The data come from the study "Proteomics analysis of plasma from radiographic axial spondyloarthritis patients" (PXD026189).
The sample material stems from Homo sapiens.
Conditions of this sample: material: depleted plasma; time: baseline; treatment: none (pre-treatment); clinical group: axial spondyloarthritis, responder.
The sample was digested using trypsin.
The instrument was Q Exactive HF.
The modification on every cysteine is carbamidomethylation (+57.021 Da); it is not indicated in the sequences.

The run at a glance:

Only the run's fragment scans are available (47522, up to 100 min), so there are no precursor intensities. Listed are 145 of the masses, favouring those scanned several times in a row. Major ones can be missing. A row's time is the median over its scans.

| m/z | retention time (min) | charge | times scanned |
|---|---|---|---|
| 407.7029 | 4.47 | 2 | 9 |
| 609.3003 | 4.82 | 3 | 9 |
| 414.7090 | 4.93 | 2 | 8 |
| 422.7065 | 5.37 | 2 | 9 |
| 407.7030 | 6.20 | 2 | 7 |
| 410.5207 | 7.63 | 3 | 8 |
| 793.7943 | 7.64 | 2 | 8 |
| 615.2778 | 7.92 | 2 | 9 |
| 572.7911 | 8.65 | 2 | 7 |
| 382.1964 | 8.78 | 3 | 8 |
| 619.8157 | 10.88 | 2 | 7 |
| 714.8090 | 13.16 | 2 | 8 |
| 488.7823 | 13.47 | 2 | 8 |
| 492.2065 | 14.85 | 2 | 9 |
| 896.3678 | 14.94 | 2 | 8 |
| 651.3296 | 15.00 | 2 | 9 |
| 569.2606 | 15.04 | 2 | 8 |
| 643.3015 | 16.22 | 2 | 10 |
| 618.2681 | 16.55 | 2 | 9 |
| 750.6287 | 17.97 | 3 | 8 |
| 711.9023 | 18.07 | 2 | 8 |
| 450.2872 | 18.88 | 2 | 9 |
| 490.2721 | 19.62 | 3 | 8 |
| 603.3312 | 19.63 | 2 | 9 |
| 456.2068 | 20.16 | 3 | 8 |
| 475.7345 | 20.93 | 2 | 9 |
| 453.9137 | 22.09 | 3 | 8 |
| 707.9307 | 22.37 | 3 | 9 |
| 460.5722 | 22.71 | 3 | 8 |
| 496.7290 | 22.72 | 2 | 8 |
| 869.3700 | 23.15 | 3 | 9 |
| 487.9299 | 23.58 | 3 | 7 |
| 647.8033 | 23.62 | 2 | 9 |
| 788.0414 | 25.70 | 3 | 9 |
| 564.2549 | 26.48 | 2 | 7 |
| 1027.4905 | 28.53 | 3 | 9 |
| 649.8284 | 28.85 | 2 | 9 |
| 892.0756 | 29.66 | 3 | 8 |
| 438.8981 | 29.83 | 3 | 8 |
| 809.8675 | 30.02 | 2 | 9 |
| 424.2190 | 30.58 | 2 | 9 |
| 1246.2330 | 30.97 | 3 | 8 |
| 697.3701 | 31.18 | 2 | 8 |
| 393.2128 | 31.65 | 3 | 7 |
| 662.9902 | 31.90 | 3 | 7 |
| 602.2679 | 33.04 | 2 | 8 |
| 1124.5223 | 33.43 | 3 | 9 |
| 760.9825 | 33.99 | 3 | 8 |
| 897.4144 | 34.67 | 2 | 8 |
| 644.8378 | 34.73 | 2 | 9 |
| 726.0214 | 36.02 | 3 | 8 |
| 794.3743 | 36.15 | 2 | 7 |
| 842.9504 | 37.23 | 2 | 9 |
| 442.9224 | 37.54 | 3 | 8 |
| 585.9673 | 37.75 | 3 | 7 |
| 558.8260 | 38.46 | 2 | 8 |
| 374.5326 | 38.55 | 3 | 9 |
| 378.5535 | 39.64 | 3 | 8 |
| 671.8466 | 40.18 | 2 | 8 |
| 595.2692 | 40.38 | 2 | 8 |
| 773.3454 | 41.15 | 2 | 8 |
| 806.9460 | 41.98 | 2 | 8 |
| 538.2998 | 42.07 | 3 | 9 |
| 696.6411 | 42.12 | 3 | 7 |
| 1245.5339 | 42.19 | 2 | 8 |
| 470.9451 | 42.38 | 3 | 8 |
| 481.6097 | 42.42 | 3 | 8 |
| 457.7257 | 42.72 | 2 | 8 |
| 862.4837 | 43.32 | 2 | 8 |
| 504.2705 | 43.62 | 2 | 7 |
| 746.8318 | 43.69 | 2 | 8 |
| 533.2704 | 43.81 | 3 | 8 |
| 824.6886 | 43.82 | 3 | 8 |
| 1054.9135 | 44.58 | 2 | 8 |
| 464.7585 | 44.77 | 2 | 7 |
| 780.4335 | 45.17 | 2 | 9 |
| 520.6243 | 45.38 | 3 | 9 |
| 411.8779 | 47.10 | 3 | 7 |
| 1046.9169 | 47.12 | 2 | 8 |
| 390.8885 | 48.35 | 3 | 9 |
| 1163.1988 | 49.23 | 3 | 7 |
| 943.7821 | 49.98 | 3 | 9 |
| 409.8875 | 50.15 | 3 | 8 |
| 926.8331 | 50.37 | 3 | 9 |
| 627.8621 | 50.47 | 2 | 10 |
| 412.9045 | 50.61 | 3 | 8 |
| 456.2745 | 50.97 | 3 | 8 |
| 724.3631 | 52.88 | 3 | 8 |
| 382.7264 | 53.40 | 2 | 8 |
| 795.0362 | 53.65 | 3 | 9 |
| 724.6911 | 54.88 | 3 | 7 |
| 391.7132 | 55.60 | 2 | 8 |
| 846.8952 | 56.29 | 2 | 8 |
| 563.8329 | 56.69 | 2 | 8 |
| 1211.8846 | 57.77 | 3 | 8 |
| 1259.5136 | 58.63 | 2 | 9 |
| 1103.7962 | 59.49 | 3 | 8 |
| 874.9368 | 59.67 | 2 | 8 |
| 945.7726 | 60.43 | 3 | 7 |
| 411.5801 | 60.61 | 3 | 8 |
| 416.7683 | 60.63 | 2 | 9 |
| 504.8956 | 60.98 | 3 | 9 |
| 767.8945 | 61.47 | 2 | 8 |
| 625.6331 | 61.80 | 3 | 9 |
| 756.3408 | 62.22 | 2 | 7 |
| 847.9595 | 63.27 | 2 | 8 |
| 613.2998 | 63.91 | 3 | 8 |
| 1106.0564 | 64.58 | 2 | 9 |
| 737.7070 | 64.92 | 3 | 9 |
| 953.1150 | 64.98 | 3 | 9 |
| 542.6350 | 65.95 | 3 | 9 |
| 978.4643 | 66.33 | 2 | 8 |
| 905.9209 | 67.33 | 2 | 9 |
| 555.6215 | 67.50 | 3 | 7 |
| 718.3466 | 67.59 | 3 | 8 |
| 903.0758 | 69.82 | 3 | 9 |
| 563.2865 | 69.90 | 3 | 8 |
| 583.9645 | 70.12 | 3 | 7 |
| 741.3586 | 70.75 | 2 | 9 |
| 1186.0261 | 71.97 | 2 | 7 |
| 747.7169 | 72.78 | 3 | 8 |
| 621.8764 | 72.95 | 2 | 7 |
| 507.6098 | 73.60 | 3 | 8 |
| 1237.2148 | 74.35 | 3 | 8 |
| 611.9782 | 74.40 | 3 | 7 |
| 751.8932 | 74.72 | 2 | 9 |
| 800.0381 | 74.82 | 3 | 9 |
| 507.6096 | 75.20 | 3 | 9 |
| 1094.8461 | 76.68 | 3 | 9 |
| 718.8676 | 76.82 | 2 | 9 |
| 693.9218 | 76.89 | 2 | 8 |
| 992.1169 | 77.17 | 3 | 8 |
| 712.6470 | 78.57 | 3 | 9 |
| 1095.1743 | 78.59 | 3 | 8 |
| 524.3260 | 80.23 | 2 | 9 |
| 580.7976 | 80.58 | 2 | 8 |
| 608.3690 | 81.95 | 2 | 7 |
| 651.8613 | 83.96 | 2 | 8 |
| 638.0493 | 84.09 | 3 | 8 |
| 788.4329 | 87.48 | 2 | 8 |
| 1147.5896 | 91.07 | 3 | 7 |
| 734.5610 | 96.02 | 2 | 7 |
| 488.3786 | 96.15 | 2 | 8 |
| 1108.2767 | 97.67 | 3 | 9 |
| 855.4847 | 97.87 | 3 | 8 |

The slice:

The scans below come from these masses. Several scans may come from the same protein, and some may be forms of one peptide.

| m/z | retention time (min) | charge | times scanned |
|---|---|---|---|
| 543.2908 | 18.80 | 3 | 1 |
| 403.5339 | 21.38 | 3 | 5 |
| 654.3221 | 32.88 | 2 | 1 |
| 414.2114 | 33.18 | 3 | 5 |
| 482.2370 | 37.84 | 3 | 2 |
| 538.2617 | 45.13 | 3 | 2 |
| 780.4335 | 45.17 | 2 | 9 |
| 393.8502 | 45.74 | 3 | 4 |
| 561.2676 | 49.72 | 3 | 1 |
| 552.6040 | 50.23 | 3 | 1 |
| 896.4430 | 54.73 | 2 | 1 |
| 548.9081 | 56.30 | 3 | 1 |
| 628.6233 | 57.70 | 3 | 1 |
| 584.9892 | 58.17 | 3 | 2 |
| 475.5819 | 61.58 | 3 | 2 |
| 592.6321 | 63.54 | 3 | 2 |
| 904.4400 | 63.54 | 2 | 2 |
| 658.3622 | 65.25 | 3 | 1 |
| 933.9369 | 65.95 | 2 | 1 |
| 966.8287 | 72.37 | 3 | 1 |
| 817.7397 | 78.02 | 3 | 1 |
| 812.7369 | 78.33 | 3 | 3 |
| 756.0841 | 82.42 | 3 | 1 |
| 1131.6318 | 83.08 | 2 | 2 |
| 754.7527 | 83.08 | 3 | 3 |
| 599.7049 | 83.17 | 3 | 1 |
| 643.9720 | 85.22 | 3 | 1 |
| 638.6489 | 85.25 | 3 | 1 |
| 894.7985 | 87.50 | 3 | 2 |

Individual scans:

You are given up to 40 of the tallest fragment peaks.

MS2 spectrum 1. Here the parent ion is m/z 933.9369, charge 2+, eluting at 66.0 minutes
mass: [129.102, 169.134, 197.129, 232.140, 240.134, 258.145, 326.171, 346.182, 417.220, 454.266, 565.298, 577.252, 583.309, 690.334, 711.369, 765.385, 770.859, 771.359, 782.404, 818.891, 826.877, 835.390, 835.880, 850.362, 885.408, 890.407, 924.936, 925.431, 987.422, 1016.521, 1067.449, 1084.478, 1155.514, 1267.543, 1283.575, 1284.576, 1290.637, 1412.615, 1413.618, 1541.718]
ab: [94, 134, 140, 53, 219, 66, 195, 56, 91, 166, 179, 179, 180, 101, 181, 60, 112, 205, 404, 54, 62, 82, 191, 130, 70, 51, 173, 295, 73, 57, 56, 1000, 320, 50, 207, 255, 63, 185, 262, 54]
Peptide call: TEHGSEMLFFGNAIEGK (0.60); something unlisted (0.40)
Source protein: Apolipoprotein B-100 (APOB, P04114), if the peptide is right
Fragment matches: 129.102 is y1-H2O, 818.891 is y15++, 924.936 is precursor-H2O++, 925.431 is precursor-NH3++

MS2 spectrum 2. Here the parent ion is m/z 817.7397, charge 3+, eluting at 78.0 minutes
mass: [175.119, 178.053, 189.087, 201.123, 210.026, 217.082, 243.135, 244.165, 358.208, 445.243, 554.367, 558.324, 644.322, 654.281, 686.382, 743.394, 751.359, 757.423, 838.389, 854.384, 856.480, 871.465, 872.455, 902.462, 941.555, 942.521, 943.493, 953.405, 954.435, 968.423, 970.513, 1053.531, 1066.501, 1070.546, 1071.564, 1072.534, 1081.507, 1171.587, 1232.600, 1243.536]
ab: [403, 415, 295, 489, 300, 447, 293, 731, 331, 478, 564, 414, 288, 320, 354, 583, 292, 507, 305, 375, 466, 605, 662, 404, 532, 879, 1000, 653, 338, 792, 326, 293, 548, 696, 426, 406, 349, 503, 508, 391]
Peptide call: GESKLEVLNFDFQ[+0.9840]AN[+0.9840]AQLSNPK (0.75); GESKLEVLNFDFQAN[+0.9840]AQLSNPK as its M+1 isotope (0.20)
The extra dalton could be deamidation or an isotope peak.
Source protein: Apolipoprotein B-100 (APOB, P04114)
Fragment matches, taking the likeliest candidate: 244.165 is y2, 358.208 is y3, 445.243 is y4, 558.324 is y5, 644.322 is b6, 686.382 is y6, 743.394 is b7, 757.423 is y7, 856.480 is b8, 872.455 is y8, 942.521 is a9, 943.493 is y9, 970.513 is b9, 1072.534 is y10, 1232.600 is b11

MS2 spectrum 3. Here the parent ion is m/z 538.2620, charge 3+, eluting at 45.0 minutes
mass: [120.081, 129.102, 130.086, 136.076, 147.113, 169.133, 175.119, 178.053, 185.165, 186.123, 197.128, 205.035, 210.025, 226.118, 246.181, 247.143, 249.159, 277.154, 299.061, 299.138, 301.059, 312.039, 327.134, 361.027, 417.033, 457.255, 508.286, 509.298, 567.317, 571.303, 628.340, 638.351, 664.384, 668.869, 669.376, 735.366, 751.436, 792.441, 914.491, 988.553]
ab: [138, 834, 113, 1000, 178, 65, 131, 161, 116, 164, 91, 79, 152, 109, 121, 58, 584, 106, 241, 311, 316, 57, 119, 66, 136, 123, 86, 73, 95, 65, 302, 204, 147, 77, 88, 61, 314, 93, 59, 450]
Peptide call: KYPVAHFIDQTLK with an iron(III) ion in place of three protons (+52.911 Da) (unlocalised) (0.35); something unlisted (0.65)
Source protein: Plasma protease C1 inhibitor (SERPING1, P05155), if the peptide is right
Fragment matches: 120.081 is F immonium, 129.102 is y1-H2O, 130.086 is y1-NH3, 136.076 is Y immonium, 147.113 is y1

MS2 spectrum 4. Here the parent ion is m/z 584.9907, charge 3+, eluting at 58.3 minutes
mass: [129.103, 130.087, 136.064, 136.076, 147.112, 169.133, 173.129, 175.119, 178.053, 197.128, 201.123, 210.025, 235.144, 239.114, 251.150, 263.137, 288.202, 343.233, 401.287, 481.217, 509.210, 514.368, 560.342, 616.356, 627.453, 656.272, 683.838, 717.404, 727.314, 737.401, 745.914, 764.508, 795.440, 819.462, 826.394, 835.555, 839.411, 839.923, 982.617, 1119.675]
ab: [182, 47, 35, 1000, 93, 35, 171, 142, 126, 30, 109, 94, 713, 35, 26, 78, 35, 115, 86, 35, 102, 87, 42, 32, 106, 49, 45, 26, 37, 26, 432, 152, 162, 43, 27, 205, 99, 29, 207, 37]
Peptide call: YVGGQEHFAHLLILR (0.99)
Source protein: Alpha-1-acid glycoprotein 1 (ORM1, P02763)
Fragment matches: 136.076 is Y immonium, 175.119 is y1, 235.144 is a2, 251.150 is int(HL), 263.137 is b2, 288.202 is y2, 401.287 is y3, 514.368 is y4, 560.342 is y9++, 616.356 is y10-NH3++, 627.453 is y5, 717.404 is y12++, 737.401 is y13-NH3++, 745.914 is y13++, 764.508 is y6, 795.440 is y14++, 835.555 is y7, 982.617 is y8, 1119.675 is y9

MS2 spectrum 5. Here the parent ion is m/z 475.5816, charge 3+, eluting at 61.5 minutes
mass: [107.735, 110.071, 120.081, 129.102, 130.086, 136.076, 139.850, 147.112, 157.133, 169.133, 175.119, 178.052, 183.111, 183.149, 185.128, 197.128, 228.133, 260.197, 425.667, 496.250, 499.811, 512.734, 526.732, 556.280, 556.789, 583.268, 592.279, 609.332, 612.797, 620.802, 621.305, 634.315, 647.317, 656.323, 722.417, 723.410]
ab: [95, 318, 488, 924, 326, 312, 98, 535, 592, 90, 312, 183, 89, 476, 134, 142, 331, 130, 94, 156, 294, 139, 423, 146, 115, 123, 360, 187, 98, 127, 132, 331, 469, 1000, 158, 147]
Peptide call: IAELSATAQEIIK with a calcium ion in place of two protons (+37.947 Da) (unlocalised) (0.40); something unlisted (0.60)
Source protein: Apolipoprotein B-100 (APOB, P04114), if the peptide is right
Fragment matches: 129.102 is y1-H2O, 130.086 is y1-NH3, 147.112 is y1, 157.133 is a2, 185.128 is b2, 260.197 is y2, 556.280 is y10++, 620.802 is y11++, 621.305 is y11++ M+1, 647.317 is y12-H2O++, 656.323 is y12++

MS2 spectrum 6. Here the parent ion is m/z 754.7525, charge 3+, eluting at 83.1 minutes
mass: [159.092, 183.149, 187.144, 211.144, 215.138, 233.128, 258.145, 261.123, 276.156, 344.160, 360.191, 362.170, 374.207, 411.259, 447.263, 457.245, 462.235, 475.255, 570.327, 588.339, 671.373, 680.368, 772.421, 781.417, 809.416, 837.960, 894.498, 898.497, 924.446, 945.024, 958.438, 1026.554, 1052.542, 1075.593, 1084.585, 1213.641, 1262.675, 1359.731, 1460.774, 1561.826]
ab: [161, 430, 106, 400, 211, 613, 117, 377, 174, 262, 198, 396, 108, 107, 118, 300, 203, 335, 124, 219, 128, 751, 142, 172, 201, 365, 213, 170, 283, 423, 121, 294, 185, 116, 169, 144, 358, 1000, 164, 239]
Peptide call: LPYTIITTPPLKDFSLWEK (0.99)
Source protein: Apolipoprotein B-100 (APOB, P04114)
Fragment matches: 159.092 is W immonium, 183.149 is a2, 187.144 is int(TI-CO), 211.144 is b2, 215.138 is int(TI), 233.128 is int(PY-CO), 258.145 is y2-H2O, 261.123 is int(PY), 276.156 is y2, 344.160 is int(PYT-H2O), 362.170 is int(PYT), 374.207 is b3, 447.263 is a4, 457.245 is b4-H2O, 462.235 is y3, 475.255 is b4, 570.327 is b5-H2O, 588.339 is b5, 680.368 is y11++, 781.417 is y13++, 809.416 is y6, 837.960 is y14++, 894.498 is y15++, 924.446 is y7, 945.024 is y16++, 1026.554 is y17++, 1052.542 is y8, 1262.675 is y10, 1359.731 is y11, 1460.774 is y12, 1561.826 is y13

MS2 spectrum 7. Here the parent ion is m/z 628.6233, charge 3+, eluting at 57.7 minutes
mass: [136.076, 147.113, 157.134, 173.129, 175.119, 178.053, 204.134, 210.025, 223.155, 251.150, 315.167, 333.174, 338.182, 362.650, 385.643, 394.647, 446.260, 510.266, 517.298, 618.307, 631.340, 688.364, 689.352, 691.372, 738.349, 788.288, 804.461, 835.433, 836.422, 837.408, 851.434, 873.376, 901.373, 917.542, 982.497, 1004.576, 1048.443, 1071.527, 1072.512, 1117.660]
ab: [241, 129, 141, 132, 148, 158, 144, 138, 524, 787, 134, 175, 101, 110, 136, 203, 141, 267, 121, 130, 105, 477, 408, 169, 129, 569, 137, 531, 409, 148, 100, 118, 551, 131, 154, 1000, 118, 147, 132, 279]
Peptide call: TEHGSEM[+15.9949]LFFGNAIEGK as its M+1 isotope (0.90)
Source protein: Apolipoprotein B-100 (APOB, P04114)
Fragment matches: 147.113 is y1, 204.134 is y2, 315.167 is y3-H2O, 333.174 is y3, 385.643 is b7-H2O++, 394.647 is b7++, 446.260 is y4, 517.298 is y5, 631.340 is y6, 688.364 is y7, 788.288 is b7, 835.433 is y8, 873.376 is a8, 901.373 is b8, 982.497 is y9, 1048.443 is b9

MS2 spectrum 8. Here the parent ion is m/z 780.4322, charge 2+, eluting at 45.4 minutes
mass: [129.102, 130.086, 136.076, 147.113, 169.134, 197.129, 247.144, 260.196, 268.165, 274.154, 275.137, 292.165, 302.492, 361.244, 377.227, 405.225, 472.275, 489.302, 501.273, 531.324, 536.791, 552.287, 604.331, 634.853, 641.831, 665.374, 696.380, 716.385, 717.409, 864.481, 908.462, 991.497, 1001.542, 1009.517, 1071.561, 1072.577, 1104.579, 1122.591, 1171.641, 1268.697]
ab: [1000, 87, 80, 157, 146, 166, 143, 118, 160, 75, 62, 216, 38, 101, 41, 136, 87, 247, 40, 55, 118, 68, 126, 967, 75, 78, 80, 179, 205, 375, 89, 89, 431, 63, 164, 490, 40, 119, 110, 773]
Peptide call: KYPVAHFIDQTLK (0.99)
Source protein: Plasma protease C1 inhibitor (SERPING1, P05155)
Fragment matches: 129.102 is y1-H2O, 130.086 is y1-NH3, 136.076 is Y immonium, 147.113 is y1, 169.134 is int(PV-CO), 197.129 is int(PV), 260.196 is y2, 268.165 is int(PVA), 274.154 is b2-H2O, 275.137 is b2-NH3, 292.165 is b2, 361.244 is y3, 405.225 is int(PVAH), 472.275 is y4-NH3, 489.302 is y4, 501.273 is y8++, 536.791 is y9++, 604.331 is y5, 634.853 is y11++, 641.831 is b11-H2O++, 665.374 is int(PVAHFI), 696.380 is b6, 716.385 is y12++, 717.409 is y6, 864.481 is y7, 1001.542 is y8, 1071.561 is b9, 1072.577 is y9, 1171.641 is y10, 1268.697 is y11

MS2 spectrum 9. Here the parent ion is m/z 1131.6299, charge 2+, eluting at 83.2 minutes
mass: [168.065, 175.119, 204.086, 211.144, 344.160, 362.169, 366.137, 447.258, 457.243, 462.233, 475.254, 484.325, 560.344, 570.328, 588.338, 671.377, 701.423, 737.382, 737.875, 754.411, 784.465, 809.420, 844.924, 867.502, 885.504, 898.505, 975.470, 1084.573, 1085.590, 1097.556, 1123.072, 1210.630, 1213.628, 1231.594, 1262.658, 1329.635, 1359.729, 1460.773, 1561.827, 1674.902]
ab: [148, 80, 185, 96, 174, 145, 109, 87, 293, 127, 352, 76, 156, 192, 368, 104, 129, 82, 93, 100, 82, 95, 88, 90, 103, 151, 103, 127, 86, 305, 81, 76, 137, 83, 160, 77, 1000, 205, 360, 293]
The same neutral mass as scan 6, at another charge and at about the same time. The peaks in common include scan 6's b2, b4, b5, y3, y6, y11, y12 and y13.
Peptide call: LPYTIITTPPLKDFSLWEK (0.99)
Source protein: Apolipoprotein B-100 (APOB, P04114)
Fragment matches: 211.144 is b2, 344.160 is int(PYT-H2O), 362.169 is int(PYT), 447.258 is a4, 457.243 is b4-H2O, 462.233 is y3, 475.254 is b4, 560.344 is a5, 570.328 is b5-H2O, 588.338 is b5, 701.423 is b6, 784.465 is b7-H2O, 809.420 is y6, 885.504 is b8-H2O, 1359.729 is y11, 1460.773 is y12, 1561.827 is y13, 1674.902 is y14

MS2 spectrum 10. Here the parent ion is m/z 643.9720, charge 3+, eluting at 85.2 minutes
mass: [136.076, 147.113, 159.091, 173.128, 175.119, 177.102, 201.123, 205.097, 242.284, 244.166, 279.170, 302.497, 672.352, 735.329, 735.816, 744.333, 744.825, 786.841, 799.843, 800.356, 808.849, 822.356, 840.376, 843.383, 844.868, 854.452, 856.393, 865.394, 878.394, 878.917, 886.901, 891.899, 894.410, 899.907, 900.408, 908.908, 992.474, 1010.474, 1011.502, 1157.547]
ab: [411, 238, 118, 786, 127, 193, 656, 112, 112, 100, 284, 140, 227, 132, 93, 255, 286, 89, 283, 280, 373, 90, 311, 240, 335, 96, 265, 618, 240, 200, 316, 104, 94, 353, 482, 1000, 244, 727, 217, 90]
Peptide call: LSSSSKVCMEATGCTRR (0.30); something unlisted (0.70)
Fragment matches: 173.128 is a2, 175.119 is y1, 201.123 is b2, 672.352 is b7-NH3, 856.393 is y15-H2O++, 865.394 is y15++, 878.394 is b16++, 899.907 is y16-H2O++, 900.408 is y16-H2O++ M+1, 908.908 is y16++

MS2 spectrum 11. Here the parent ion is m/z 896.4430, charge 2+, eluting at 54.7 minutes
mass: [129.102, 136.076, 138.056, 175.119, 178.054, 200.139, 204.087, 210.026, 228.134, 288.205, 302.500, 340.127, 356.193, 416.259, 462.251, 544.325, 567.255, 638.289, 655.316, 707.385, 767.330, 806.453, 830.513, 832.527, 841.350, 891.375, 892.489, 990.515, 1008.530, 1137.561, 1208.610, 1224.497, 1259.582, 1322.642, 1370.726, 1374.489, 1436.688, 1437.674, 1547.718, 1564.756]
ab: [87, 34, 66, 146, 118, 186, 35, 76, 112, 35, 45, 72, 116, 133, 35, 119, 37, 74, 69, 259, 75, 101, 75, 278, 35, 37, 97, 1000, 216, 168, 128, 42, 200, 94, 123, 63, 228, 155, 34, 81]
Peptide call: NLQNNAEW[+15.9949]VYQGAIR (0.90)
Source protein: Apolipoprotein B-100 (APOB, P04114)
Fragment matches: 136.076 is Y immonium, 175.119 is y1, 200.139 is a2, 228.134 is b2, 288.205 is y2, 356.193 is b3, 416.259 is y4, 544.325 is y5, 567.255 is b5-NH3, 638.289 is b6-NH3, 655.316 is b6, 707.385 is y6, 767.330 is b7-NH3, 806.453 is y7, 1008.530 is y8, 1137.561 is y9, 1208.610 is y10, 1322.642 is y11, 1436.688 is y12, 1547.718 is y13-NH3, 1564.756 is y13

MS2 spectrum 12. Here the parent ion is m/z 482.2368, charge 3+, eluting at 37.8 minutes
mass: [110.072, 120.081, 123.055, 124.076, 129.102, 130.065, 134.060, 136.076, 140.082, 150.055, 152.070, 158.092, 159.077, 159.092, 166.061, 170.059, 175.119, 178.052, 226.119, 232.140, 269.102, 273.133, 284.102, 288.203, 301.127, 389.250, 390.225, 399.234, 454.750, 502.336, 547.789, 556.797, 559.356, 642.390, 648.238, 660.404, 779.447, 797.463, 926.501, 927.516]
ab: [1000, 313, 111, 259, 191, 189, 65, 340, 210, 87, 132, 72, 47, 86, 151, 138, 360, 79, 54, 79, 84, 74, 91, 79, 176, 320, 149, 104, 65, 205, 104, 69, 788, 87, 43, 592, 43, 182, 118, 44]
Peptide call: YHW[+31.9898]EHTGLTLR (0.90)
Source protein: Apolipoprotein B-100 (APOB, P04114)
Fragment matches: 110.072 is H immonium, 136.076 is Y immonium, 158.092 is y1-NH3, 159.077 is int(TG), 159.092 is W immonium, 175.119 is y1, 273.133 is a2, 288.203 is y2, 301.127 is b2, 389.250 is y3, 390.225 is y7-H2O++, 399.234 is y7++, 454.750 is y8-H2O++, 502.336 is y4, 559.356 is y5, 642.390 is y6-H2O, 648.238 is b4, 660.404 is y6, 779.447 is y7-H2O, 797.463 is y7, 926.501 is y8

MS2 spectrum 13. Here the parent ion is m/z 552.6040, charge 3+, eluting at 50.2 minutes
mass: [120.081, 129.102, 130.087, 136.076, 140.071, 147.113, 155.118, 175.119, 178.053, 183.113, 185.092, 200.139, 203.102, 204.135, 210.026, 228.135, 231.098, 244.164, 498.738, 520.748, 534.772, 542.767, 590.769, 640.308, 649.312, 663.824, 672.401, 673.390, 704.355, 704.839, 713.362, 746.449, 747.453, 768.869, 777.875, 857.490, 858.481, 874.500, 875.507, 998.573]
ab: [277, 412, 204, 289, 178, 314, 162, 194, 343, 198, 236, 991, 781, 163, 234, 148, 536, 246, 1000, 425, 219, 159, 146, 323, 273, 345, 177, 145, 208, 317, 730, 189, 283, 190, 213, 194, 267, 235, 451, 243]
Peptide call: IVASSAMGLVNKDIGK with an iron(III) ion in place of three protons (+52.911 Da) (unlocalised) (0.40); something unlisted (0.60)
Source protein: Histone-lysine N-methyltransferase ASH1L (ASH1L, Q9NR48), if the peptide is right
Fragment matches: 129.102 is y1-H2O, 130.087 is y1-NH3, 147.113 is y1, 204.135 is y2, 498.738 is y9++, 590.769 is y11-H2O++

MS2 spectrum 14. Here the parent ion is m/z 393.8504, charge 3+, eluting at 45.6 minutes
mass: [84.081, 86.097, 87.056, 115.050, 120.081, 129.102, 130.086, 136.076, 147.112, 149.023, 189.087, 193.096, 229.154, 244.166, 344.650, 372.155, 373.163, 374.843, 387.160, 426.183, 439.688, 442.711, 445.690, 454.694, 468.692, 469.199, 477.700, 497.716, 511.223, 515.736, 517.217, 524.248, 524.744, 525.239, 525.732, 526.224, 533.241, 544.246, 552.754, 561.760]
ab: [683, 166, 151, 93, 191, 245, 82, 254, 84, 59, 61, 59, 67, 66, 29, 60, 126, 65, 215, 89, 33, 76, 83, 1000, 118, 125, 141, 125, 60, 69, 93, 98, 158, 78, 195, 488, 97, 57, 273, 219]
Peptide call: unidentified

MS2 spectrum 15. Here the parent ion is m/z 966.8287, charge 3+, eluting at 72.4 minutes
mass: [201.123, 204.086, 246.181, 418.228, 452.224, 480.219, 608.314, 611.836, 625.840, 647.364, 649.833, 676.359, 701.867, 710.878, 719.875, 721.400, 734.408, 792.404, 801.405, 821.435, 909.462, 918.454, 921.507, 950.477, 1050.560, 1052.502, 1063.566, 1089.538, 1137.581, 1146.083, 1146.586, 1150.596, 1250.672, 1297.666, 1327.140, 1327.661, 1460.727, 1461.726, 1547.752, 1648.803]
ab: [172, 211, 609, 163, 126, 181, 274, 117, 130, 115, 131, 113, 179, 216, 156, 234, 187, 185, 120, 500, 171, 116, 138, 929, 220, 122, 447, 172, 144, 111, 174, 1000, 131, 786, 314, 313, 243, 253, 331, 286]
Peptide call: GAVDHKLSLESLTSYFSIESSTKGDVK (0.99)
Source protein: Apolipoprotein B-100 (APOB, P04114)
Fragment matches: 201.123 is int(LS), 246.181 is y2, 418.228 is y4, 452.224 is a5, 480.219 is b5, 608.314 is b6, 625.840 is b12++, 647.364 is y6, 676.359 is b13++, 710.878 is b14-H2O++, 719.875 is b14++, 721.400 is b7, 734.408 is y7, 792.404 is b15-H2O++, 801.405 is b15++, 821.435 is y8, 909.462 is b17-H2O++, 918.454 is b17++, 921.507 is b9, 950.477 is y9, 1050.560 is b10, 1063.566 is y10, 1089.538 is y20++, 1137.581 is b11, 1146.083 is y21++, 1146.586 is y21++ M+1, 1150.596 is y11, 1250.672 is b12, 1297.666 is y12, 1327.140 is b25++, 1327.661 is y24-NH3++, 1460.727 is y13, 1461.726 is y13 M+1, 1547.752 is y14, 1648.803 is y15

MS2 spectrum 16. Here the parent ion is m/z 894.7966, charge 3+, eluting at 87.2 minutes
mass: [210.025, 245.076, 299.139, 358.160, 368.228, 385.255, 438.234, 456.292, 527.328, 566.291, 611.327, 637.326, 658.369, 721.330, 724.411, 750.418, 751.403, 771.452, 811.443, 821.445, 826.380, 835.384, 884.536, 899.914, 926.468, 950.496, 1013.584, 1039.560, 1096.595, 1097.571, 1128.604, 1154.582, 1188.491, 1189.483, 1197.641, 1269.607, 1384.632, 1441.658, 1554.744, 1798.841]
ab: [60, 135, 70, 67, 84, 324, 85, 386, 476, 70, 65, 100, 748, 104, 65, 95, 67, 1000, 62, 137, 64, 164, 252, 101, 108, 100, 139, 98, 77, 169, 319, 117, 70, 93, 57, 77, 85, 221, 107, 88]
Peptide call: FGGVLHLSDLDDDGLDEIIMAAPLR (0.90)
Source protein: Phosphatidylinositol-glycan-specific phospholipase D (GPLD1, P80108)
Fragment matches: 245.076 is int(DE), 358.160 is int(LDE), 368.228 is y3-NH3, 385.255 is y3, 456.292 is y4, 527.328 is y5, 611.327 is b6, 658.369 is y6, 721.330 is b14++, 724.411 is b7, 771.452 is y7, 811.443 is b8, 826.380 is b16-H2O++, 835.384 is b16++, 884.536 is y8, 899.914 is b17++, 926.468 is b9, 1013.584 is y9, 1039.560 is b10, 1128.604 is y10, 1154.582 is b11, 1269.607 is b12, 1384.632 is b13, 1441.658 is b14, 1554.744 is b15

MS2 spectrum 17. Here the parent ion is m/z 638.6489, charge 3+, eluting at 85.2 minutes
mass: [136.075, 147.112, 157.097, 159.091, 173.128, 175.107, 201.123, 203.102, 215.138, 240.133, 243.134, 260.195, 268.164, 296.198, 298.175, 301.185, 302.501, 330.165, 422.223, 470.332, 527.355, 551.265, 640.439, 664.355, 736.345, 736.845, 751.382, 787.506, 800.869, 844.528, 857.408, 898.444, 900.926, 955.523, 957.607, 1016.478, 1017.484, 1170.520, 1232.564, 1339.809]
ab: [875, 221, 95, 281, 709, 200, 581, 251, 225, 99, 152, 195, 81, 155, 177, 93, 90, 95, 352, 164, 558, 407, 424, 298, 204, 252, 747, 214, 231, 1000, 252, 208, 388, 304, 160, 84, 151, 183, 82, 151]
Peptide call: unidentified

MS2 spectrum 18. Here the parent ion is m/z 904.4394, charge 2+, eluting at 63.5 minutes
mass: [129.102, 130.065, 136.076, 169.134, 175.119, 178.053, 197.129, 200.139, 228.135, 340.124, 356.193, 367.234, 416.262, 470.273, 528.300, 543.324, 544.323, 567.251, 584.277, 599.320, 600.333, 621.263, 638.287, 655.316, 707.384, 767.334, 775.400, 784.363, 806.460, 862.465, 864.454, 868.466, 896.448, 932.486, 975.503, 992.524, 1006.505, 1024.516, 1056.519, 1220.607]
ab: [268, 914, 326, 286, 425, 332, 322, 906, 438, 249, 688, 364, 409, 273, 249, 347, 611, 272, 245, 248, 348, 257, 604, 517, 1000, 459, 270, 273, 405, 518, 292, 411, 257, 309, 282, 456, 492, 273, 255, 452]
Compared with scan 11, this peptide measures about 15.99 Da heavier. Shared peaks include that scan's b2, b3, b6, y1, y4, y5, y6 and y7. Moved by the same mass: scan 11's y8 to 1024.516.
Peptide call: NLQNNAEW[+31.9898]VYQGAIR (0.90)
Source protein: Apolipoprotein B-100 (APOB, P04114)
Fragment matches: 136.076 is Y immonium, 175.119 is y1, 200.139 is a2, 228.135 is b2, 356.193 is b3, 416.262 is y4, 544.323 is y5, 567.251 is b5-NH3, 584.277 is b5, 638.287 is b6-NH3, 655.316 is b6, 707.384 is y6, 767.334 is b7-NH3, 784.363 is b7, 806.460 is y7, 1024.516 is y8

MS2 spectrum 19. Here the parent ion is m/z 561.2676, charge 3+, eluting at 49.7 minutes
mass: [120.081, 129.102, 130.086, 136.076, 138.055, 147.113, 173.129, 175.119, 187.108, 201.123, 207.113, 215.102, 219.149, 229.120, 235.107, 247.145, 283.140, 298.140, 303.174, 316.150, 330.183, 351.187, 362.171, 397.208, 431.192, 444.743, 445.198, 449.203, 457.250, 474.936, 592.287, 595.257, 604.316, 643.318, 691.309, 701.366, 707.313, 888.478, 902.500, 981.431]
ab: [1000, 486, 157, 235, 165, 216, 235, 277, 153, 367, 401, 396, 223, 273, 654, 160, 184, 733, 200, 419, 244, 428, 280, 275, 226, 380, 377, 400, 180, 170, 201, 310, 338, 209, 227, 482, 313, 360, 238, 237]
Peptide call: ISARSGEGISEM[+15.9949]WDK (0.35); something unlisted (0.65)
Source protein: Methylmalonic aciduria type A protein, mitochondrial (MMAA, Q8IVH4), if the peptide is right
Fragment matches: 129.102 is y1-H2O, 130.086 is y1-NH3, 147.113 is y1, 173.129 is a2, 201.123 is b2, 351.187 is b7++, 431.192 is y3-NH3, 595.257 is y4, 701.366 is b7, 981.431 is y8

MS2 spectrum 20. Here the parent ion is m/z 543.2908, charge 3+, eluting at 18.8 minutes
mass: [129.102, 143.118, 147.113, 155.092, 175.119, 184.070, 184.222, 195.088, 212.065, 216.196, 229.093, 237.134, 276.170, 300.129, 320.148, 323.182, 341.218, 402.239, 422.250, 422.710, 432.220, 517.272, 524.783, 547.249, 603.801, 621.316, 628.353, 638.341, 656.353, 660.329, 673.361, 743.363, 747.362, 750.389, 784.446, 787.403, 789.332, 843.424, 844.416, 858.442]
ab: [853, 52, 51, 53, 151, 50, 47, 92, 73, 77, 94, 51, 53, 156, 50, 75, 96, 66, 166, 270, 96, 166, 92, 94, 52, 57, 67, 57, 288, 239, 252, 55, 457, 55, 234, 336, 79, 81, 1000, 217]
Peptide call: KMTLRPGPVTQEDR (0.90)
Source protein: GON-4-like protein (GON4L, Q3T8J9)
Fragment matches: 175.119 is y1, 422.710 is y7++, 547.249 is y4, 747.362 is y6, 750.389 is y13++, 784.446 is b7, 844.416 is y7

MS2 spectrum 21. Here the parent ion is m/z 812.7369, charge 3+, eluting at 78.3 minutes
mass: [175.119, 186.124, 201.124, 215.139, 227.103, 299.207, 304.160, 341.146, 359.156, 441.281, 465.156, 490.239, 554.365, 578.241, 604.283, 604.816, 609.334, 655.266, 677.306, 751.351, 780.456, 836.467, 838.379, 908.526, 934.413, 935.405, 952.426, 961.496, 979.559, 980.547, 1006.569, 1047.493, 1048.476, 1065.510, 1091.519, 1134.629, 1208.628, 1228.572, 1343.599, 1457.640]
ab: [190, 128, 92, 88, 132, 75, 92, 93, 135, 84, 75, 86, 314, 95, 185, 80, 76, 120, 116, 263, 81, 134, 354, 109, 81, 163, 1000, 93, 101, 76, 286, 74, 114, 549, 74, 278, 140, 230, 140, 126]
Peptide call: AALGKLPQ[+0.9840]QANDYLNSFNWER (0.90); AALGKLPQQ[+0.9840]ANDYLNSFNWER (0.05)
Same sequence; the site is what is uncertain.
Source protein: Apolipoprotein B-100 (APOB, P04114)
Fragment matches, taking the likeliest candidate: 175.119 is y1, 186.124 is int(GK), 227.103 is int(PQ[+0.9840]), 299.207 is int(LGK), 304.160 is y2, 441.281 is b5, 490.239 is y3, 554.365 is b6, 604.283 is y4, 604.816 is b12++, 655.266 is int(PQ[+0.9840]QAND), 751.351 is y5, 780.456 is b8, 838.379 is y6, 908.526 is b9, 934.413 is y7-H2O, 935.405 is y7-NH3, 952.426 is y7, 979.559 is b10, 1047.493 is y8-H2O, 1048.476 is y8-NH3, 1065.510 is y8, 1208.628 is b12, 1228.572 is y9, 1343.599 is y10, 1457.640 is y11

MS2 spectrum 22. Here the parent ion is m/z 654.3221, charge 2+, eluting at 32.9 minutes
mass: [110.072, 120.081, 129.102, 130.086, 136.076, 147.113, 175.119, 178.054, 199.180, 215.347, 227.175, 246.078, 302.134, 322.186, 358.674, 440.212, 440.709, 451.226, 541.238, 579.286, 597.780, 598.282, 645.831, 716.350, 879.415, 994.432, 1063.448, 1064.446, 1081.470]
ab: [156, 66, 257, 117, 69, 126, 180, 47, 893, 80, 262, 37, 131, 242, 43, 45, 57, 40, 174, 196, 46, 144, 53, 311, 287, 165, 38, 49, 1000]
Peptide call: IISDYHQQ[+0.9840]FR (0.75); IISDYHQ[+0.9840]QFR (0.25)
Same sequence; the site is what is uncertain.
Source protein: Apolipoprotein B-100 (APOB, P04114)
Fragment matches, taking the likeliest candidate: 110.072 is H immonium, 120.081 is F immonium, 136.076 is Y immonium, 175.119 is y1, 199.180 is a2, 227.175 is b2, 322.186 is y2, 358.674 is y5++, 440.212 is y6++, 451.226 is y3, 541.238 is y8++, 579.286 is y4, 597.780 is y9++, 716.350 is y5, 879.415 is y6, 994.432 is y7, 1063.448 is y8-H2O, 1064.446 is y8-NH3, 1081.470 is y8

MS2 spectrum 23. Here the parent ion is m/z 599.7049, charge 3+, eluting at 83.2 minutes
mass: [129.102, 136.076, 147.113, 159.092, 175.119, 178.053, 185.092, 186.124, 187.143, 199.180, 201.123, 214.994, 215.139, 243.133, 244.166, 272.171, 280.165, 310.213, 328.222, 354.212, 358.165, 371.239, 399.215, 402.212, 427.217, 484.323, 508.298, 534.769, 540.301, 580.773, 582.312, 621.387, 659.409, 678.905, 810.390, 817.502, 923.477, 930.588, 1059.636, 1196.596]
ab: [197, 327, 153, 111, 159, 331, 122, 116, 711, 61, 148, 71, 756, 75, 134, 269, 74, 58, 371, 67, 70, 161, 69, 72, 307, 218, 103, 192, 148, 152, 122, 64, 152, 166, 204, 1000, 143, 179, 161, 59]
Peptide call: TLILPSLELPVLHVPR (0.99)
Source protein: Apolipoprotein B-100 (APOB, P04114)
Fragment matches: 175.119 is y1, 185.092 is int(PS), 186.124 is y3++, 187.143 is a2, 201.123 is int(SL), 215.139 is b2, 243.133 is int(LE), 272.171 is y2, 310.213 is b3-H2O, 328.222 is b3, 354.212 is y3-NH3, 371.239 is y3, 427.217 is int(PSLE), 508.298 is y4, 540.301 is int(PSLEL), 621.387 is y5, 678.905 is y12++, 817.502 is y7, 930.588 is y8, 1059.636 is y9

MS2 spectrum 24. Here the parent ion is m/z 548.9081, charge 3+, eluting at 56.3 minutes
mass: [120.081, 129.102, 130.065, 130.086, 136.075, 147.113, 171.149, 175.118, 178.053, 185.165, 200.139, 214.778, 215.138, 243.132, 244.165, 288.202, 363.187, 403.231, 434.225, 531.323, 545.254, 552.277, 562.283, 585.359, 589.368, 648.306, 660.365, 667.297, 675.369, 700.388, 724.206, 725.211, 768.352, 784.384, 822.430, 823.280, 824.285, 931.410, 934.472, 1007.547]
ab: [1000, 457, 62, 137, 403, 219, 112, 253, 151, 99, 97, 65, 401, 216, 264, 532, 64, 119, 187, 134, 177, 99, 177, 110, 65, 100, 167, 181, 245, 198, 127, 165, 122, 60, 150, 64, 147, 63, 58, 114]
Peptide call: LEQGENVFLQATDK and an iron(III) ion in place of three protons (+52.911 Da), position not fixed by the fragments (0.90)
Source protein: Complement C1q subcomponent subunit B (C1QB, P02746)
Fragment matches: 120.081 is F immonium, 129.102 is y1-H2O, 130.086 is y1-NH3, 147.113 is y1, 215.138 is a2, 243.132 is b2, 363.187 is y3, 434.225 is y4, 545.254 is y5-NH3, 562.283 is y5, 675.369 is y6, 724.206 is b6, 822.430 is y7, 823.280 is b7

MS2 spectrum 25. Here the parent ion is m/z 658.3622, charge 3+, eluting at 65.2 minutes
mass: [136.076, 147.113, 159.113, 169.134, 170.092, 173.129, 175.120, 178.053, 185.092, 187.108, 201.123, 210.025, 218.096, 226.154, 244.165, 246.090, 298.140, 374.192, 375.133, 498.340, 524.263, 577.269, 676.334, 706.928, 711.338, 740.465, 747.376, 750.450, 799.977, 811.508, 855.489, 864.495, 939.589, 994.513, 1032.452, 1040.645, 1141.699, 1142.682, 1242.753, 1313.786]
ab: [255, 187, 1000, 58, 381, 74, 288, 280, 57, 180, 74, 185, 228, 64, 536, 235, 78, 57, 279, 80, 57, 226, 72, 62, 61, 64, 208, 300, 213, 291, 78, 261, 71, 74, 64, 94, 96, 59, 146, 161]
Peptide call: NMEVSVATTTKAQ[+0.9840]IPILR (0.98)
Source protein: Apolipoprotein B-100 (APOB, P04114)
Fragment matches: 159.113 is int(VS-CO), 175.120 is y1, 187.108 is int(VS), 218.096 is a2, 246.090 is b2, 375.133 is b3, 498.340 is y4, 706.928 is y13++, 740.465 is y6, 750.450 is y14++, 799.977 is y15++, 811.508 is y7, 855.489 is y16-H2O++, 864.495 is y16++, 939.589 is y8, 1040.645 is y9, 1141.699 is y10, 1242.753 is y11, 1313.786 is y12

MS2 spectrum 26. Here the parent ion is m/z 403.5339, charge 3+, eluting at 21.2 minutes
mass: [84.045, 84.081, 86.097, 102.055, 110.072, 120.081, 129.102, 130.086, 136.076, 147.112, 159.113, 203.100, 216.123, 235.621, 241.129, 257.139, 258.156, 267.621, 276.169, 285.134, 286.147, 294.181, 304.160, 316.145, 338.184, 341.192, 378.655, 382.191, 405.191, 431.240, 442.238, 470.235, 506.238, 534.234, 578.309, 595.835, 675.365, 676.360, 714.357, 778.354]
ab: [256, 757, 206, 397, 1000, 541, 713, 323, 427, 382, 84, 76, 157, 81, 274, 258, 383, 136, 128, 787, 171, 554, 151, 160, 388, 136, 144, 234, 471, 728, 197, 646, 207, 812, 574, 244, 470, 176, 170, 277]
Peptide call: TRM[+15.9949]EPFHFK (0.99)
Source protein: Plasma protease C1 inhibitor (SERPING1, P05155)
Fragment matches: 84.045 is E-H2O immonium, 84.081 is K-NH3 immonium, 102.055 is E immonium, 110.072 is H immonium, 120.081 is F immonium, 129.102 is y1-H2O, 130.086 is y1-NH3, 147.112 is y1, 203.100 is b3++, 216.123 is y3++, 241.129 is b2-NH3, 257.139 is int(FH-CO), 258.156 is b2, 267.621 is b4++, 276.169 is y2-H2O, 285.134 is int(FH), 294.181 is y2, 316.145 is b5++, 338.184 is y5++, 341.192 is b3-CH4SO, 405.191 is b3, 431.240 is y3, 470.235 is b4-CH4SO, 506.238 is a4, 534.234 is b4, 578.309 is y4, 675.365 is y5, 714.357 is b6-CH4SO, 778.354 is b6

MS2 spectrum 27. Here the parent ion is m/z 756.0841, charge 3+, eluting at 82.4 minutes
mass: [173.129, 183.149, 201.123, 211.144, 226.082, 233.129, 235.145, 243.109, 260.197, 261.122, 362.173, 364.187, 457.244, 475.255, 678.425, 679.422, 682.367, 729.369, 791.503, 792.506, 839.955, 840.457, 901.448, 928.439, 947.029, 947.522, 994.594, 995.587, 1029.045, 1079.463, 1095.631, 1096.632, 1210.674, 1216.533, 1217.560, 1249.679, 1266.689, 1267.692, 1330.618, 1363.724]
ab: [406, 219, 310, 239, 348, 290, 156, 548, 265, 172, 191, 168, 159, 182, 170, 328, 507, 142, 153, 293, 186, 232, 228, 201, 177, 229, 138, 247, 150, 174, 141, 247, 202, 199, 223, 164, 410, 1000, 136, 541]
Peptide call: LPYTIITTPPLKDFSLW[+3.9949]EK (0.35); something unlisted (0.65)
Source protein: Apolipoprotein B-100 (APOB, P04114), if the peptide is right
Fragment matches: 183.149 is a2, 211.144 is b2, 362.173 is int(PYT), 457.244 is b4-H2O, 475.255 is b4, 682.367 is y11++, 839.955 is y14++, 840.457 is y14++ M+1, 928.439 is y7, 947.029 is y16++, 947.522 is y16++ M+1, 1266.689 is y10, 1363.724 is y11

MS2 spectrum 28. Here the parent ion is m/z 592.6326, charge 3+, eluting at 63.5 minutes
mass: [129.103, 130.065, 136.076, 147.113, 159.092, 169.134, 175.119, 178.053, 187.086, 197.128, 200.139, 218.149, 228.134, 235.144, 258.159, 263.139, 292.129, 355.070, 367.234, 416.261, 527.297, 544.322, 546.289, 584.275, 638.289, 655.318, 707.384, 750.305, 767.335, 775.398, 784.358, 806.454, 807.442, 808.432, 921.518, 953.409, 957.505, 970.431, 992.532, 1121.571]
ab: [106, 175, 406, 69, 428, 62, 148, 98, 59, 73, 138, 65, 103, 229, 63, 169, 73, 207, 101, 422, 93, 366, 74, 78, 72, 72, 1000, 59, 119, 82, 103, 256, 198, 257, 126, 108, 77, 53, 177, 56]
Compared with scan 11, this peptide measures about 16.00 Da lighter. Recurring here: scan 11's b2, b6, y1, y4, y5, y6 and y7. Shifted by that mass: scan 11's y8 to 992.532, y9 to 1121.571.
Peptide call: NLQNNAEWVYQGAIR (0.99)
Source protein: Apolipoprotein B-100 (APOB, P04114)
Fragment matches: 136.076 is Y immonium, 159.092 is W immonium, 175.119 is y1, 200.139 is a2, 228.134 is b2, 235.144 is int(VY-CO), 263.139 is int(VY), 292.129 is int(YQ), 416.261 is y4, 527.297 is y5-NH3, 544.322 is y5, 584.275 is b5, 638.289 is b6-NH3, 655.318 is b6, 707.384 is y6, 767.335 is b7-NH3, 784.358 is b7, 806.454 is y7, 953.409 is b8-NH3, 970.431 is b8, 992.532 is y8, 1121.571 is y9

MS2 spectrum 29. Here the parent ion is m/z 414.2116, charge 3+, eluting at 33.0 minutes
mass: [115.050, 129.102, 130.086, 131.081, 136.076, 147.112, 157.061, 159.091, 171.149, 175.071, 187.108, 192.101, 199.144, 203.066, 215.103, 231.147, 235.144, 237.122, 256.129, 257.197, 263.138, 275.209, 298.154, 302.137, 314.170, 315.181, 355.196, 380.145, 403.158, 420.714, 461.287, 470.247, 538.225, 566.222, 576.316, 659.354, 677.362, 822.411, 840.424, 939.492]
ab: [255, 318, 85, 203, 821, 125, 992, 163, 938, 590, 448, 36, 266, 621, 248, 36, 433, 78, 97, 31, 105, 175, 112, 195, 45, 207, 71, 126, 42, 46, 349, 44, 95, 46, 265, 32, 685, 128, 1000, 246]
Peptide call: SDVVYTDWKK (0.99)
Source protein: Alpha-1-acid glycoprotein 1 (ORM1, P02763)
Fragment matches: 129.102 is y1-H2O, 130.086 is y1-NH3, 136.076 is Y immonium, 147.112 is y1, 159.091 is W immonium, 171.149 is int(VV-CO), 175.071 is a2, 187.108 is int(DV-CO), 199.144 is int(VV), 203.066 is b2, 215.103 is int(DV), 231.147 is y3++, 235.144 is int(VY-CO), 257.197 is y2-H2O, 263.138 is int(VY), 275.209 is y2, 302.137 is b3, 314.170 is int(DVV), 315.181 is int(WK), 380.145 is int(YTD), 403.158 is int(TDW), 420.714 is y6++, 461.287 is y3, 470.247 is y7++, 566.222 is int(YTDW), 576.316 is y4, 659.354 is y5-H2O, 677.362 is y5, 822.411 is y6-H2O, 840.424 is y6, 939.492 is y7

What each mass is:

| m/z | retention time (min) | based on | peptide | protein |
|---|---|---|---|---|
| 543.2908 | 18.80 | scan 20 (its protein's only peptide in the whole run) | KMTLRPGPVTQEDR | GON4L (rests on one peptide) |
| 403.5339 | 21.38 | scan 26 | TRM[+15.9949]EPFHFK | SERPING1 |
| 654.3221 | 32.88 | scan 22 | IISDYHQQ[+0.9840]FR (site uncertain) | APOB |
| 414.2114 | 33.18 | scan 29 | SDVVYTDWKK | ORM1 |
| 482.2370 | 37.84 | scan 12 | YHW[+31.9898]EHTGLTLR | APOB |
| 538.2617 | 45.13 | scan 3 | KYPVAHFIDQTLK with an iron(III) ion in place of three protons (+52.911 Da); the site is not settled (only a guess) | SERPING1, if the peptide is right |
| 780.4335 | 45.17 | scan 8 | KYPVAHFIDQTLK | SERPING1 |
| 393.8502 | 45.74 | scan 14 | not assigned | - |
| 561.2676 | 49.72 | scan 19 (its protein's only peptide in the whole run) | ISARSGEGISEM[+15.9949]WDK (only a guess) | MMAA, if the peptide is right (rests on one peptide) |
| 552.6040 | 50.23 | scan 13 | IVASSAMGLVNKDIGK with an iron(III) ion in place of three protons (+52.911 Da) (unlocalised) (only a guess) | ASH1L, if the peptide is right |
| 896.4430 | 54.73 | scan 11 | NLQNNAEW[+15.9949]VYQGAIR | APOB |
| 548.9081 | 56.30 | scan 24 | LEQGENVFLQATDK and an iron(III) ion in place of three protons (+52.911 Da), position not fixed by the fragments | C1QB |
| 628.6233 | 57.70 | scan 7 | TEHGSEM[+15.9949]LFFGNAIEGK as its M+1 isotope | APOB |
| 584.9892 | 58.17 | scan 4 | YVGGQEHFAHLLILR | ORM1 |
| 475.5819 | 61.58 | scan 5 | IAELSATAQEIIK + a calcium ion in place of two protons (+37.947 Da) (site open) (only a guess) | APOB, if the peptide is right |
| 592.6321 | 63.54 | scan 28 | NLQNNAEWVYQGAIR | APOB |
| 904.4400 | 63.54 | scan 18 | NLQNNAEW[+31.9898]VYQGAIR | APOB |
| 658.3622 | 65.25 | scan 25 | NMEVSVATTTKAQ[+0.9840]IPILR | APOB |
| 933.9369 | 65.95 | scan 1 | TEHGSEMLFFGNAIEGK (uncertain) | APOB, if the peptide is right |
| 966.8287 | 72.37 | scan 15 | GAVDHKLSLESLTSYFSIESSTKGDVK | APOB |
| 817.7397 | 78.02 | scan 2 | GESKLEVLNFDFQ[+0.9840]AN[+0.9840]AQLSNPK (uncertain) | APOB |
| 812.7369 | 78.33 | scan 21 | AALGKLPQ[+0.9840]QANDYLNSFNWER (site uncertain) | APOB |
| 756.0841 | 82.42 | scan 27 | LPYTIITTPPLKDFSLW[+3.9949]EK (only a guess) | APOB, if the peptide is right |
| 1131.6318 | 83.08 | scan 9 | LPYTIITTPPLKDFSLWEK | APOB |
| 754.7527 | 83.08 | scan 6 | LPYTIITTPPLKDFSLWEK | APOB |
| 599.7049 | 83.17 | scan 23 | TLILPSLELPVLHVPR | APOB |
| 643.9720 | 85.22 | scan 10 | LSSSSKVCMEATGCTRR (only a guess) | - |
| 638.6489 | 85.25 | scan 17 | not assigned | - |
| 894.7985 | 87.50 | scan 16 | FGGVLHLSDLDDDGLDEIIMAAPLR | GPLD1 |

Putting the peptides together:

- Scans 2, 6, 7, 9, 11, 12, 15, 18, 21, 22, 23, 25 and 28: 10 peptides of Apolipoprotein B-100 (APOB, P04114). These scans cover residues 2113-2133, 2797-2818, 2837-2853, 3137-3155, 3296-3311, 3420-3437, 3475-3501, 4088-4098, 4107-4121 and 4487-4496 of its 4563 residues. Scans 1, 5 and 27 may belong here too.
- Scans 4 and 29: 2 peptides of Alpha-1-acid glycoprotein 1 (ORM1, P02763). These scans cover residues 109-123 and 171-180 of its 201 residues.
- Scans 8 and 26: 2 peptides of Plasma protease C1 inhibitor (SERPING1, P05155). These scans cover residues 308-316 and 329-341 of its 500 residues. Scan 3 may belong here too.